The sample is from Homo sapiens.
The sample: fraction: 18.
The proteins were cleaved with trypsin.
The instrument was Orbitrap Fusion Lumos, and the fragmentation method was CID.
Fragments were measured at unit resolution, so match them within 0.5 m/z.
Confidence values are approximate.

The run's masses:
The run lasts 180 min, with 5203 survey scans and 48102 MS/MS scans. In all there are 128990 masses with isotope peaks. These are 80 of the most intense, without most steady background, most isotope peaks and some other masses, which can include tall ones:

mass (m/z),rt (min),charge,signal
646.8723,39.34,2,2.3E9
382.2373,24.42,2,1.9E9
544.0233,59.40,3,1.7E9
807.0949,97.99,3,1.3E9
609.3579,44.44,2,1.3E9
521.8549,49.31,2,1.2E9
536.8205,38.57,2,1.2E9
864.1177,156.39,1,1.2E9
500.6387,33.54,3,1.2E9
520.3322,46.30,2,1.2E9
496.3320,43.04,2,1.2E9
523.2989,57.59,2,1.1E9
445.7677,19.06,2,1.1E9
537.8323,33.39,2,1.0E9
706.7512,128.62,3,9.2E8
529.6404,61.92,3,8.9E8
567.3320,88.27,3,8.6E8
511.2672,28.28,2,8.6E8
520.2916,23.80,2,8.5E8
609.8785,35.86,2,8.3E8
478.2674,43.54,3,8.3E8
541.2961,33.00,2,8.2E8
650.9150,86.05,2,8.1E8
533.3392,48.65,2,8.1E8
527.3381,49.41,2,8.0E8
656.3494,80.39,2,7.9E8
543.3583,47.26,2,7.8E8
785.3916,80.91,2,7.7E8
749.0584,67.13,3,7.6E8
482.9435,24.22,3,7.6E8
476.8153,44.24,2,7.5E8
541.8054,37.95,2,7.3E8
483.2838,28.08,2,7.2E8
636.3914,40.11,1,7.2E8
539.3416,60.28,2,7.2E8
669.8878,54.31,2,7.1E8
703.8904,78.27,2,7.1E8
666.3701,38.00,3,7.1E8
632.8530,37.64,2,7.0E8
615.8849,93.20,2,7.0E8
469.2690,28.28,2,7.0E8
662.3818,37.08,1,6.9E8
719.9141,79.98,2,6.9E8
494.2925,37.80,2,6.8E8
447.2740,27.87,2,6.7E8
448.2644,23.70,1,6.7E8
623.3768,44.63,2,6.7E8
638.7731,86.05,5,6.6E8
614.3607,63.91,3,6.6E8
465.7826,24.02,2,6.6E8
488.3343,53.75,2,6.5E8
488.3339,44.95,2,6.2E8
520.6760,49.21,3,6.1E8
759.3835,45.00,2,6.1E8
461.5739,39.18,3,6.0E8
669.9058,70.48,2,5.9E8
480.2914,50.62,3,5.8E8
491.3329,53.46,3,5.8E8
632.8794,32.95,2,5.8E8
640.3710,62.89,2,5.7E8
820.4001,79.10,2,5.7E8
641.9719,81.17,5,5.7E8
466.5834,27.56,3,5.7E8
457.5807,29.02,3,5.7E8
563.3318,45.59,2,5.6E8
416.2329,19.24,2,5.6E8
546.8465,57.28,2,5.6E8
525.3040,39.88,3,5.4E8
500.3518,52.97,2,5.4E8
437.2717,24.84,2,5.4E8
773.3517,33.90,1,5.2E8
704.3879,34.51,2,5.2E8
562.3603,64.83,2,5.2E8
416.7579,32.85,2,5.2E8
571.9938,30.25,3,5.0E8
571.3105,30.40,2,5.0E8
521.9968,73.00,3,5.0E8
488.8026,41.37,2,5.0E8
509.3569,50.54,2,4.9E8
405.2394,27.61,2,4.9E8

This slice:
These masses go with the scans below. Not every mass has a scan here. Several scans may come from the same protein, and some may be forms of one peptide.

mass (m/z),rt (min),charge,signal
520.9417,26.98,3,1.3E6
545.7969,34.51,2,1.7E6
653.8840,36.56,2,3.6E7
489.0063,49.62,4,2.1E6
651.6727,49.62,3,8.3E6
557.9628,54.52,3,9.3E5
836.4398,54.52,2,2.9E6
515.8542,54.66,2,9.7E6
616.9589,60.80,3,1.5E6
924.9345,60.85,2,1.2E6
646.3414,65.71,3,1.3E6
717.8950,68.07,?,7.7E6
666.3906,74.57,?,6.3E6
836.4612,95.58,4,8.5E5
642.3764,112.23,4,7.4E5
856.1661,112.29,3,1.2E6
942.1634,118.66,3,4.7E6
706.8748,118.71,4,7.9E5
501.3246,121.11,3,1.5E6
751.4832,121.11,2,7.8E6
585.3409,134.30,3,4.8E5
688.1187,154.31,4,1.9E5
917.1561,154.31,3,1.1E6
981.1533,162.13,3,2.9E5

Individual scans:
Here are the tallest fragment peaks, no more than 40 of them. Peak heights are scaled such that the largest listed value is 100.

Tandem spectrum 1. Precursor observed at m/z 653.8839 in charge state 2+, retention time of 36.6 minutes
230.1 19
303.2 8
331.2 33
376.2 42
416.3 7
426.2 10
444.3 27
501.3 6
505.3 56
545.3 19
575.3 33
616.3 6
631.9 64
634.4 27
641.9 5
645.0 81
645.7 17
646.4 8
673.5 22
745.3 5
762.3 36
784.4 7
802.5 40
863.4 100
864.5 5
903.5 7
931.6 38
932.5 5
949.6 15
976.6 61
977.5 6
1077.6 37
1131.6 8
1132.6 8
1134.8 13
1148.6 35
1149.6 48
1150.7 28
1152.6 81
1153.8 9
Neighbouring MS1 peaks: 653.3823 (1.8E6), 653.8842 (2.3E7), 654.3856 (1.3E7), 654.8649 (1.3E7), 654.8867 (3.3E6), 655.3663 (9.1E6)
Candidates, best first:
- [TMT6plex]-TLTQEEK[TMT6plex] (99%)
Source protein: tRNA (guanine(10)-N(2))-methyltransferase TRMT11 (TRMT11, Q7Z4G4)
Marked peaks:
303.2,a1
331.2,b1
376.2,y1
416.3,a2
426.2,b2-H2O
444.3,b2
505.3,y2
545.3,b3
616.3,y3-H2O
634.4,y3
645.0,prec-H2O 2+
645.7,prec-NH3 2+
673.5,b4
745.3,y4-NH3
762.3,y4
784.4,b5-H2O
802.5,b5
863.4,y5
864.5,y5 M+1
903.5,a6
931.6,b6
932.5,b6 M+1
976.6,y6
977.5,y6 M+1

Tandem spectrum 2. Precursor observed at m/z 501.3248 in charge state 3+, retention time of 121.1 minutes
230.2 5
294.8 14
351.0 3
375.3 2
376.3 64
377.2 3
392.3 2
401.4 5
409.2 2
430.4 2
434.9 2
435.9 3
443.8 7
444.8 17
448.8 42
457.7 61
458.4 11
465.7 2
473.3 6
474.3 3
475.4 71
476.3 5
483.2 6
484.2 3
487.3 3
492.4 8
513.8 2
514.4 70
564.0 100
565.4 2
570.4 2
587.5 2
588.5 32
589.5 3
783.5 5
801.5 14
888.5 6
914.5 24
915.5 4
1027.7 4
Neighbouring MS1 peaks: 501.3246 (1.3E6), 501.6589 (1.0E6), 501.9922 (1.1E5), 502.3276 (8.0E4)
Candidates, best first:
- [TMT6plex]-ELIDTILVK[TMT6plex] (70%)
- [TMT6plex]-GRVMQIIVK[TMT6plex] (25%)
Source protein: Baculoviral IAP repeat-containing protein 2 (BIRC2, Q13490) (or a close relative), if the peptide is right
Marked peaks (top candidate):
294.8,y3 2+
351.0,b4 2+
376.3,y1
377.2,y1 M+1
401.4,b5 2+
448.8,b6-H2O 2+
457.7,b6 2+
475.4,y2
476.3,y2 M+1
514.4,b7 2+
564.0,b8 2+
570.4,y3-H2O
588.5,y3
589.5,y3 M+1
783.5,b5-H2O
801.5,b5
914.5,b6
915.5,b6 M+1
1027.7,b7

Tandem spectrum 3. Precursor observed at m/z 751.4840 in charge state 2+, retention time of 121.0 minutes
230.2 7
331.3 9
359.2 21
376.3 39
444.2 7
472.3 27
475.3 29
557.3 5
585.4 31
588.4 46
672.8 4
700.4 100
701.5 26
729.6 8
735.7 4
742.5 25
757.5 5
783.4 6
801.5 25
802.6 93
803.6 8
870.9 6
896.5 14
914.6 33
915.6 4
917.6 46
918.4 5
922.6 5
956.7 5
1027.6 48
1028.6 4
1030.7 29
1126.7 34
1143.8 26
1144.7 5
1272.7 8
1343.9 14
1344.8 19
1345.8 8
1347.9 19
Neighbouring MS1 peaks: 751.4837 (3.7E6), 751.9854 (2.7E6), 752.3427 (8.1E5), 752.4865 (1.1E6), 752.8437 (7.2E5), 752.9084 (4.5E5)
Candidates, best first:
- [TMT6plex]-ELIDTILVK[TMT6plex] (99%)
Source protein: Baculoviral IAP repeat-containing protein 2 (BIRC2, Q13490) (or a close relative)
Marked peaks:
331.3,a1
359.2,b1
376.3,y1
444.2,a2
472.3,b2
475.3,y2
557.3,a3
585.4,b3
588.4,y3
700.4,b4
701.5,y4
742.5,prec-H2O 2+
783.4,b5-H2O
801.5,b5
802.6,y5
803.6,y5 M+1
896.5,b6-H2O
914.6,b6
915.6,b6 M+1
917.6,y6
1027.6,b7
1028.6,b7 M+1
1030.7,y7
1126.7,b8
1143.8,y8
1144.7,y8 M+1

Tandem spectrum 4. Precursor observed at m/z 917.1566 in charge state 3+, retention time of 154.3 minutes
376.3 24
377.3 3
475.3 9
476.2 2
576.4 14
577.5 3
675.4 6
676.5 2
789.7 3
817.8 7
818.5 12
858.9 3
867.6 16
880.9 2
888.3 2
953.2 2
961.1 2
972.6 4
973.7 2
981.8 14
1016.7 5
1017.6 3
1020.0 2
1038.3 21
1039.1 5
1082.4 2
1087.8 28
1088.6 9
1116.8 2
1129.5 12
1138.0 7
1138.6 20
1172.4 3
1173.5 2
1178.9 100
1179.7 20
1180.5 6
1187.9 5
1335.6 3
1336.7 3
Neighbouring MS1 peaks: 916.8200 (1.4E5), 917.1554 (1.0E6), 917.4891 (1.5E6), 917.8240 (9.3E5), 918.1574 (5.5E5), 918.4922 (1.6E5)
Candidates, best first:
- [TMT6plex]-FADDMYSLYGGNAVVELVTVK[TMT6plex] (90%)
Source protein: Renin receptor (ATP6AP2, O75787)
Marked peaks:
376.3,y1
377.3,b1
475.3,y2
476.2,y2 M+1
576.4,y3
577.5,y3 M+1
675.4,y4
676.5,y4 M+1
789.7,y13 2+
817.8,b13 2+
867.6,b14 2+
981.8,b16 2+
1016.7,y7
1017.6,y7 M+1
1038.3,b17 2+
1087.8,b18 2+
1129.5,b19-H2O 2+ or b19-NH3 2+
1138.0,b19 2+
1172.4,b8
1173.5,b8 M+1
1178.9,b20-H2O 2+
1187.9,b20 2+
1335.6,b9
1336.7,b9 M+1

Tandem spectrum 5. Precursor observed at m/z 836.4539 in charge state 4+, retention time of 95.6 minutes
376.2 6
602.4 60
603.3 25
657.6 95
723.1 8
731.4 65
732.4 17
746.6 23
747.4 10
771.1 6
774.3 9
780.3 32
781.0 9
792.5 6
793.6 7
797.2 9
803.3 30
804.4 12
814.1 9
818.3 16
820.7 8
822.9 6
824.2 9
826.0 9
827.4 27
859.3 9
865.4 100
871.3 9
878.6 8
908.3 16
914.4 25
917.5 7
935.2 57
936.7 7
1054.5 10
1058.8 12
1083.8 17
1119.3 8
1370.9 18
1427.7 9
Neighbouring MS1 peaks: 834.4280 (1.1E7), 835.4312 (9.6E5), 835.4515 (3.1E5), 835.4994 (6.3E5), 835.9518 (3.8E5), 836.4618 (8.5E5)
Candidates, best first:
- [TMT6plex]-GVSEAAVLK[TMT6plex]PSEELPAEATSSVEPEK[TMT6plex] with an M+1 precursor (90%)
Source protein: SR-related and CTD-associated factor 4 (SCAF4, O95104)
Marked peaks:
376.2,y1
602.4,y3 or b4
657.6,b9 2+
731.4,y4
732.4,y4 M+1
814.1,b12 2+
878.6,b13 2+
917.5,y6
935.2,b14 2+
1083.8,b17 2+
1119.3,b18 2+
1370.9,y22 2+ or b23 2+

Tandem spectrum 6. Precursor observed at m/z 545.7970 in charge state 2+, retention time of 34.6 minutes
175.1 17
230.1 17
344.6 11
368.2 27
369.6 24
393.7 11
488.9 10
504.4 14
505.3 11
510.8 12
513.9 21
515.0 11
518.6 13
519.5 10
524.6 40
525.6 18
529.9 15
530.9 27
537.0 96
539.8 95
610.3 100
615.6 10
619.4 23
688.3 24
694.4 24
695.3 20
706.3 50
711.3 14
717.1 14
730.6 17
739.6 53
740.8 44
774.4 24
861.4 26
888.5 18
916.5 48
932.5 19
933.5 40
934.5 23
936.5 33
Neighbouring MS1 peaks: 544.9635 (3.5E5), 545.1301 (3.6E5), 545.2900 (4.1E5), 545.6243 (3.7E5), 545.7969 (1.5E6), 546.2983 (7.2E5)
Candidates, best first:
- [TMT6plex]-SGMNSPLR (99%)
Source protein: Zinc finger protein 148 (ZNF148, Q9UQR1)
Marked peaks:
175.1,y1
368.2,y3-NH3
537.0,prec-H2O 2+
619.4,b4
688.3,b5-H2O
706.3,b5
774.4,y7
916.5,b7

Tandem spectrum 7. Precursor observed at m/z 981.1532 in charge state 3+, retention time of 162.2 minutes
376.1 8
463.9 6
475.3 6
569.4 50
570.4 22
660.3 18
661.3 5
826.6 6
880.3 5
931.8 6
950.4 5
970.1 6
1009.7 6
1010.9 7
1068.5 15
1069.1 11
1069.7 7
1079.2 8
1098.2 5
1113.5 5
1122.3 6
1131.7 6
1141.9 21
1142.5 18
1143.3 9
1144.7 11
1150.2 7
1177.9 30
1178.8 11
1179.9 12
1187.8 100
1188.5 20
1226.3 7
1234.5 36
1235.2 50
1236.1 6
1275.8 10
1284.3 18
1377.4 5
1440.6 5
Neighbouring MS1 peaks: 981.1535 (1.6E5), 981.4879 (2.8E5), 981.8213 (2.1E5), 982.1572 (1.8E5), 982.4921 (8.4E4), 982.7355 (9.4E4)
Candidates, best first:
- [Acetyl]-M[Oxidation]DAVNAFNQELFSLMDMK[TMT6plex]PPISR (90%)
Source protein: SR-related and CTD-associated factor 4 (SCAF4, O95104)
Marked peaks:
376.1,b3
463.9,y6 2+
475.3,b4
569.4,y5
570.4,y5 M+1
660.3,b6
661.3,b6 M+1
1010.9,y15 2+
1068.5,y16 2+
1141.9,y17 2+
1234.5,y19 2+
1235.2,b19 2+

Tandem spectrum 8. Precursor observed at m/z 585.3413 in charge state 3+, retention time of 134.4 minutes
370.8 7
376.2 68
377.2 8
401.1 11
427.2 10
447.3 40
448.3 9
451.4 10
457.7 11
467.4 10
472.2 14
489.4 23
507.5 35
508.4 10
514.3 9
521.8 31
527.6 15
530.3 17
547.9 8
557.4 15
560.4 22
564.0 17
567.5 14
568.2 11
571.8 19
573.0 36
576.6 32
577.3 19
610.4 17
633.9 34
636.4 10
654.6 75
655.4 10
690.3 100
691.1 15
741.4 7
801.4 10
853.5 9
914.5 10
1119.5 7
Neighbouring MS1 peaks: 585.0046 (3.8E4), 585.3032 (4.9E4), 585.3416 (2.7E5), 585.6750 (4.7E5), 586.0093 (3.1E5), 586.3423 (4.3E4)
Candidates, best first:
- [TMT6plex]-VANLLLC[Carbamidomethyl]MYAK[TMT6plex] (99%)
Source protein: Ragulator complex protein LAMTOR2 (LAMTOR2, Q9Y2Q5)
Marked peaks:
370.8,b5 2+
376.2,y1
377.2,y1 M+1
427.2,b6 2+
447.3,y2
448.3,y2 M+1
451.4,y5 2+
507.5,b7 2+
514.3,b3
564.0,b8-H2O 2+ or y7 2+
573.0,b8 2+
610.4,y3
654.6,b9 2+
690.3,b10 2+
741.4,y4
853.5,b6

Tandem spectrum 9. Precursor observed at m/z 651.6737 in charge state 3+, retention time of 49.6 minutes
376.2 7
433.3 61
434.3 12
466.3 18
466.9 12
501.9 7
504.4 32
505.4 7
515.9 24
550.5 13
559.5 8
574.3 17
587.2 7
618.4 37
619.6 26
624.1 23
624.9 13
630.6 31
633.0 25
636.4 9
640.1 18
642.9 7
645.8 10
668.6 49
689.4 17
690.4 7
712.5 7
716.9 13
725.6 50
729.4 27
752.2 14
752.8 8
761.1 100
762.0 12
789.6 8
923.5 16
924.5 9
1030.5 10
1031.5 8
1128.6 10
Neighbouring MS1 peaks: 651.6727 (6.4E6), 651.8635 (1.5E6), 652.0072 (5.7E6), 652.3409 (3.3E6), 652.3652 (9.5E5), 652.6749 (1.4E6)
Candidates, best first:
- [TMT6plex]-HYGPGW[Trp->Kynurenin]VSM[Oxidation]ANAGK[TMT6plex] (85%)
Source protein: Peptidyl-prolyl cis-trans isomerase B (PPIB, P23284)
Marked peaks:
376.2,y1
433.3,y2
434.3,y2 M+1
466.3,b6 2+
504.4,y3
505.4,y3 M+1
515.9,b7 2+
550.5,b8-H2O 2+
559.5,b8 2+
587.2,b3
618.4,y4
624.1,b9-H2O 2+
633.0,b9 2+
645.8,prec-H2O 3+
668.6,b10 2+
689.4,y5
690.4,y5 M+1
712.5,y12 2+
725.6,b11 2+
761.1,b12 2+
789.6,b13 2+
923.5,y7
924.5,y7 M+1
1030.5,b7
1031.5,b7 M+1

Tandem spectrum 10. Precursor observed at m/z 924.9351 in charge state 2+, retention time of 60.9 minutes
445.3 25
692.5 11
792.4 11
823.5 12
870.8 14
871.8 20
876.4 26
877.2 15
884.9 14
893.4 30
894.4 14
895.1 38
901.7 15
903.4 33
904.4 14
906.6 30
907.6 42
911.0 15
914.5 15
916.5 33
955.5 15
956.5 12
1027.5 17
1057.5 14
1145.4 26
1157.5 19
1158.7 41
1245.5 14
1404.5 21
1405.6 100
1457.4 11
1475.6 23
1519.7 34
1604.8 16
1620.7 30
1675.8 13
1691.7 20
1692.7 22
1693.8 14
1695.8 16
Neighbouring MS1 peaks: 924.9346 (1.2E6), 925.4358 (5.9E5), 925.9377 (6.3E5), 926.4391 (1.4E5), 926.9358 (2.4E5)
Candidates, best first:
- [TMT6plex]-TNPYSYAMSTEEAR (90%)
Source protein: Baculoviral IAP repeat-containing protein 2 (BIRC2, Q13490)
Marked peaks:
445.3,b2
692.5,y6
792.4,b5
823.5,y7
876.4,y8-H2O
955.5,b6
1057.5,y9
1157.5,b8
1404.5,y12

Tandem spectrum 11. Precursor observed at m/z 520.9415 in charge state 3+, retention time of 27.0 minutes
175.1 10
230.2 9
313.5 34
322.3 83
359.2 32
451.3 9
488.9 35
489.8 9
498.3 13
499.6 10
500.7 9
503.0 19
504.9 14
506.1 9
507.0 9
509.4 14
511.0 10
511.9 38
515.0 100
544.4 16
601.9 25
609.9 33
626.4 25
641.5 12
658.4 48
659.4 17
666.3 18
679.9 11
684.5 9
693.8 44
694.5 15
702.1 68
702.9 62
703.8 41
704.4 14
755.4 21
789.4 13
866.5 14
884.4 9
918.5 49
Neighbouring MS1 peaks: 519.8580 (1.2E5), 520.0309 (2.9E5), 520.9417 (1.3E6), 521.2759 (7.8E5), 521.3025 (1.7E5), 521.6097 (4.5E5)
Candidates, best first:
- [TMT6plex]-LSNNMEQRPSR (99%)
Source protein: YEATS domain-containing protein 2 (YEATS2, Q9ULM3)
Marked peaks:
175.1,y1
322.3,y5 2+
359.2,y3
498.3,y4-NH3
509.4,y8 2+
544.4,b3
601.9,b8 2+
609.9,y10 2+
626.4,y5-NH3
658.4,b4
659.4,b4 M+1
693.8,b10 2+
789.4,b5
918.5,b6

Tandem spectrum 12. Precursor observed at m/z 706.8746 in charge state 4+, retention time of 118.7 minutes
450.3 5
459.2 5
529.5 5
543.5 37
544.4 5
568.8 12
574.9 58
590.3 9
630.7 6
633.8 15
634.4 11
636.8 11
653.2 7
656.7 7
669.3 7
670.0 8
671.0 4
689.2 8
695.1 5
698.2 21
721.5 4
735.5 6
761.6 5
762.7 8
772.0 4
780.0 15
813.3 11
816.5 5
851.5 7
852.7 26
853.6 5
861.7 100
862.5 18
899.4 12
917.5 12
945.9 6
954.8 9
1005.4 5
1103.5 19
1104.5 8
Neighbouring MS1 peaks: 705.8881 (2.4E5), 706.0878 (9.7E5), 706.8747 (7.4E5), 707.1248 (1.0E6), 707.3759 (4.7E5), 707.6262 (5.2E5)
Candidates, best first:
- [TMT6plex]-SLC[Carbamidomethyl]PETWPTWAGRPQDGVAVLVR (90%)
Source protein: Unconventional myosin-Ic (MYO1C, O00159)
Marked peaks:
574.9,y16 3+
590.3,b3
633.8,y12 2+
636.8,y17 3+
762.7,y14 2+
780.0,b11 2+
813.3,y15 2+
816.5,b5
861.7,y16 2+
899.4,b6-H2O
917.5,b6
954.8,y17 2+
1005.4,y18 2+
1103.5,b7
1104.5,b7 M+1

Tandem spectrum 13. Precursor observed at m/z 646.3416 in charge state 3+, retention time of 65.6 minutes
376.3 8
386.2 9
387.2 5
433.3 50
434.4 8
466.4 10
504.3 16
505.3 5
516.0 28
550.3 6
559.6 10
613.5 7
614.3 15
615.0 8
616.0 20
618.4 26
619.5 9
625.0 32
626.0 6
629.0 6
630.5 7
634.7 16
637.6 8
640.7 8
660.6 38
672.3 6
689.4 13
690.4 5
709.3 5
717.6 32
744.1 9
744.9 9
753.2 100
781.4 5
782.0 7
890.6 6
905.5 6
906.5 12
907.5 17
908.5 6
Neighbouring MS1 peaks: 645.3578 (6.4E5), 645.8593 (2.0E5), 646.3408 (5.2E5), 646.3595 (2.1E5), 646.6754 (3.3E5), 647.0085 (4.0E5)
Compared with scan 9, this peptide measures about 16.00 Da lighter. The peaks in common include scan 9's b6 2+, b7 2+, b8 2+, y1, y2, y3, y4 and y5. Shifted by that mass, divided by the ion's charge: scan 9's b9 2+ to 625.0, b10 2+ to 660.6, b11 2+ to 717.6, b12 2+ to 753.2, b13 2+ to 781.4.
Candidates, best first:
- [TMT6plex]-HYGPGW[Trp->Kynurenin]VSMANAGK[TMT6plex] (85%)
Source protein: Peptidyl-prolyl cis-trans isomerase B (PPIB, P23284)
Marked peaks:
376.3,y1
433.3,y2
434.4,y2 M+1
466.4,b6 2+
504.3,y3
505.3,y3 M+1
516.0,b7 2+
550.3,b8-H2O 2+
559.6,b8 2+
616.0,b9-H2O 2+
618.4,y4
619.5,y4 M+1
625.0,b9 2+
660.6,b10 2+
689.4,y5
690.4,y5 M+1
717.6,b11 2+
753.2,b12 2+
781.4,b13 2+
907.5,y7
908.5,y7 M+1

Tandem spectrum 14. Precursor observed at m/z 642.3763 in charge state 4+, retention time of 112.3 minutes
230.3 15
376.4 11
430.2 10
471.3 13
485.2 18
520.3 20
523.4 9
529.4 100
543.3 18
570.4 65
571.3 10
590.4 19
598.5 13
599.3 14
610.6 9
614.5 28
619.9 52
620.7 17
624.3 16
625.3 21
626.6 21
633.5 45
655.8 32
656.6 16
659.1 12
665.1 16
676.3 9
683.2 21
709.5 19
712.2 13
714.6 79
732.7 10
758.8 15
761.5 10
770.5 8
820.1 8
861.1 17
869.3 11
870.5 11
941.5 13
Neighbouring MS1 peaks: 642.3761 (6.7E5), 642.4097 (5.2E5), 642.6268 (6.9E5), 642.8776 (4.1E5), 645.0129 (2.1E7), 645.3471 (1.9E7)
Candidates, best first:
- [TMT6plex]-AATPTVVSATSLVPTPNPISGK[TMT6plex] (90%)
Source protein: YEATS domain-containing protein 2 (YEATS2, Q9ULM3)
Marked peaks:
376.4,y1
471.3,y7 2+
520.3,y3
570.4,b4
571.3,b4 M+1
599.3,b11-H2O 2+
619.9,y10 2+
633.5,y4
655.8,b12-H2O 2+
665.1,b12 2+
714.6,b13 2+
770.5,b6 or y13 2+
941.5,y7

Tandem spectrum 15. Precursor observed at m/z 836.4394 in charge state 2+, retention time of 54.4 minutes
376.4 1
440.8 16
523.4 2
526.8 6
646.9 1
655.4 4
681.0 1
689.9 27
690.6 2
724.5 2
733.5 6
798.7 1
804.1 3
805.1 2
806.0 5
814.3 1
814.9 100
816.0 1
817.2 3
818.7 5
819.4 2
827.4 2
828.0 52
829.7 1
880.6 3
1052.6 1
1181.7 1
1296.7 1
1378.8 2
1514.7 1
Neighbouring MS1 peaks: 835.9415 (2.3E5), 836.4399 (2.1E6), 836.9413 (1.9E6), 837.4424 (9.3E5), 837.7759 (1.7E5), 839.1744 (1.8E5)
Candidates, best first:
- [TMT6plex]-QVYATM[Oxidation]PINSFR (90%)
Source protein: Zinc finger protein 148 (ZNF148, Q9UQR1)
Marked peaks:
440.8,y7 2+
523.4,y4
526.8,y9 2+
733.5,y6
880.6,y7

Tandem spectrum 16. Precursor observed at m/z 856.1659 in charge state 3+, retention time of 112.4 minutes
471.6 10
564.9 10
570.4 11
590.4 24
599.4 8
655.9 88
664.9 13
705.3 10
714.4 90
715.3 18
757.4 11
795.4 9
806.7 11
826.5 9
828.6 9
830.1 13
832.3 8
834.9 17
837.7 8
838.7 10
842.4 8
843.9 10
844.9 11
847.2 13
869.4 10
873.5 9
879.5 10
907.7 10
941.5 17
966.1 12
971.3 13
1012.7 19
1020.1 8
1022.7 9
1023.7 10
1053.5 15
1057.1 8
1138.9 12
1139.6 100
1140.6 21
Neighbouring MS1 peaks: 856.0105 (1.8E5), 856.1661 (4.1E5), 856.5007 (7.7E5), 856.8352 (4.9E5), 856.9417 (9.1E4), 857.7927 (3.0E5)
The same neutral mass as scan 14, at another charge and at about the same time. Recurring here: that scan's b4, b12 2+, b13 2+, y7 and y7 2+.
Candidates, best first:
- [TMT6plex]-AATPTVVSATSLVPTPNPISGK[TMT6plex] (60%)
Source protein: YEATS domain-containing protein 2 (YEATS2, Q9ULM3), if the peptide is right
Marked peaks:
471.6,y7 2+
570.4,b4
655.9,b12-H2O 2+
664.9,b12 2+
714.4,b13 2+
826.5,y6-H2O
869.4,b7
941.5,y7
1139.6,y9
1140.6,y9 M+1

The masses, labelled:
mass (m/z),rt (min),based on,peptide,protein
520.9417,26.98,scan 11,[TMT6plex]-LSNNMEQRPSR,YEATS2
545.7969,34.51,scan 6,[TMT6plex]-SGMNSPLR,ZNF148
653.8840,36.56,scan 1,[TMT6plex]-TLTQEEK[TMT6plex],TRMT11
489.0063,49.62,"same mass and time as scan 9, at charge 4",[TMT6plex]-HYGPGW[Trp->Kynurenin]VSM[Oxidation]ANAGK[TMT6plex],PPIB
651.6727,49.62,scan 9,[TMT6plex]-HYGPGW[Trp->Kynurenin]VSM[Oxidation]ANAGK[TMT6plex],PPIB
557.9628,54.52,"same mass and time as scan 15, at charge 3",[TMT6plex]-QVYATM[Oxidation]PINSFR,ZNF148
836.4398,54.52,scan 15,[TMT6plex]-QVYATM[Oxidation]PINSFR,ZNF148
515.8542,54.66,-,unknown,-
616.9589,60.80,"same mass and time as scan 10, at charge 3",[TMT6plex]-TNPYSYAMSTEEAR,BIRC2
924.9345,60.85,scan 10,[TMT6plex]-TNPYSYAMSTEEAR,BIRC2
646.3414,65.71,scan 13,[TMT6plex]-HYGPGW[Trp->Kynurenin]VSMANAGK[TMT6plex],PPIB
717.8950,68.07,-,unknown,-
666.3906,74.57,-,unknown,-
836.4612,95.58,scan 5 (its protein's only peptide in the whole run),[TMT6plex]-GVSEAAVLK[TMT6plex]PSEELPAEATSSVEPEK[TMT6plex] with an M+1 precursor,SCAF4 (rests on one peptide)
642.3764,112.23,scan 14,[TMT6plex]-AATPTVVSATSLVPTPNPISGK[TMT6plex],YEATS2
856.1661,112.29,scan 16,[TMT6plex]-AATPTVVSATSLVPTPNPISGK[TMT6plex] (uncertain),"YEATS2, if the peptide is right"
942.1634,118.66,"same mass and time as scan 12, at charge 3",[TMT6plex]-SLC[Carbamidomethyl]PETWPTWAGRPQDGVAVLVR,MYO1C
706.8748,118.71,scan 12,[TMT6plex]-SLC[Carbamidomethyl]PETWPTWAGRPQDGVAVLVR,MYO1C
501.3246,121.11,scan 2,[TMT6plex]-ELIDTILVK[TMT6plex] (uncertain),"BIRC2 (or a close relative), if the peptide is right"
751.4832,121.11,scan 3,[TMT6plex]-ELIDTILVK[TMT6plex],BIRC2 (or a close relative)
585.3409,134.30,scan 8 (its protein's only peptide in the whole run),[TMT6plex]-VANLLLC[Carbamidomethyl]MYAK[TMT6plex],LAMTOR2 (rests on one peptide)
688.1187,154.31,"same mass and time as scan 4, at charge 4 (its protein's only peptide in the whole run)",[TMT6plex]-FADDMYSLYGGNAVVELVTVK[TMT6plex],ATP6AP2 (rests on one peptide)
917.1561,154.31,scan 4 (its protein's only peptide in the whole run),[TMT6plex]-FADDMYSLYGGNAVVELVTVK[TMT6plex],ATP6AP2 (rests on one peptide)
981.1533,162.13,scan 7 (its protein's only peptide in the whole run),[Acetyl]-M[Oxidation]DAVNAFNQELFSLMDMK[TMT6plex]PPISR,SCAF4 (rests on one peptide)

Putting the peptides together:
- Scans 3 and 10: 2 peptides of Baculoviral IAP repeat-containing protein 2 (BIRC2, Q13490). These scans cover residues 174-187 and 508-516 of its 618 residues. 1 of the peptides could also come from a close relative. Scan 2 may belong here too.
- Scans 5 and 7: 2 peptides of SR-related and CTD-associated factor 4 (SCAF4, O95104). These scans cover residues 1-23 and 1112-1137 of its 1147 residues.
- Scans 6 and 15: 2 peptides of Zinc finger protein 148 (ZNF148, Q9UQR1). These scans cover residues 649-668 of its 794 residues.
- Scans 11 and 14: 2 peptides of YEATS domain-containing protein 2 (YEATS2, Q9ULM3). These scans cover residues 165-175 and 1007-1028 of its 1422 residues. Scan 16 may belong here too.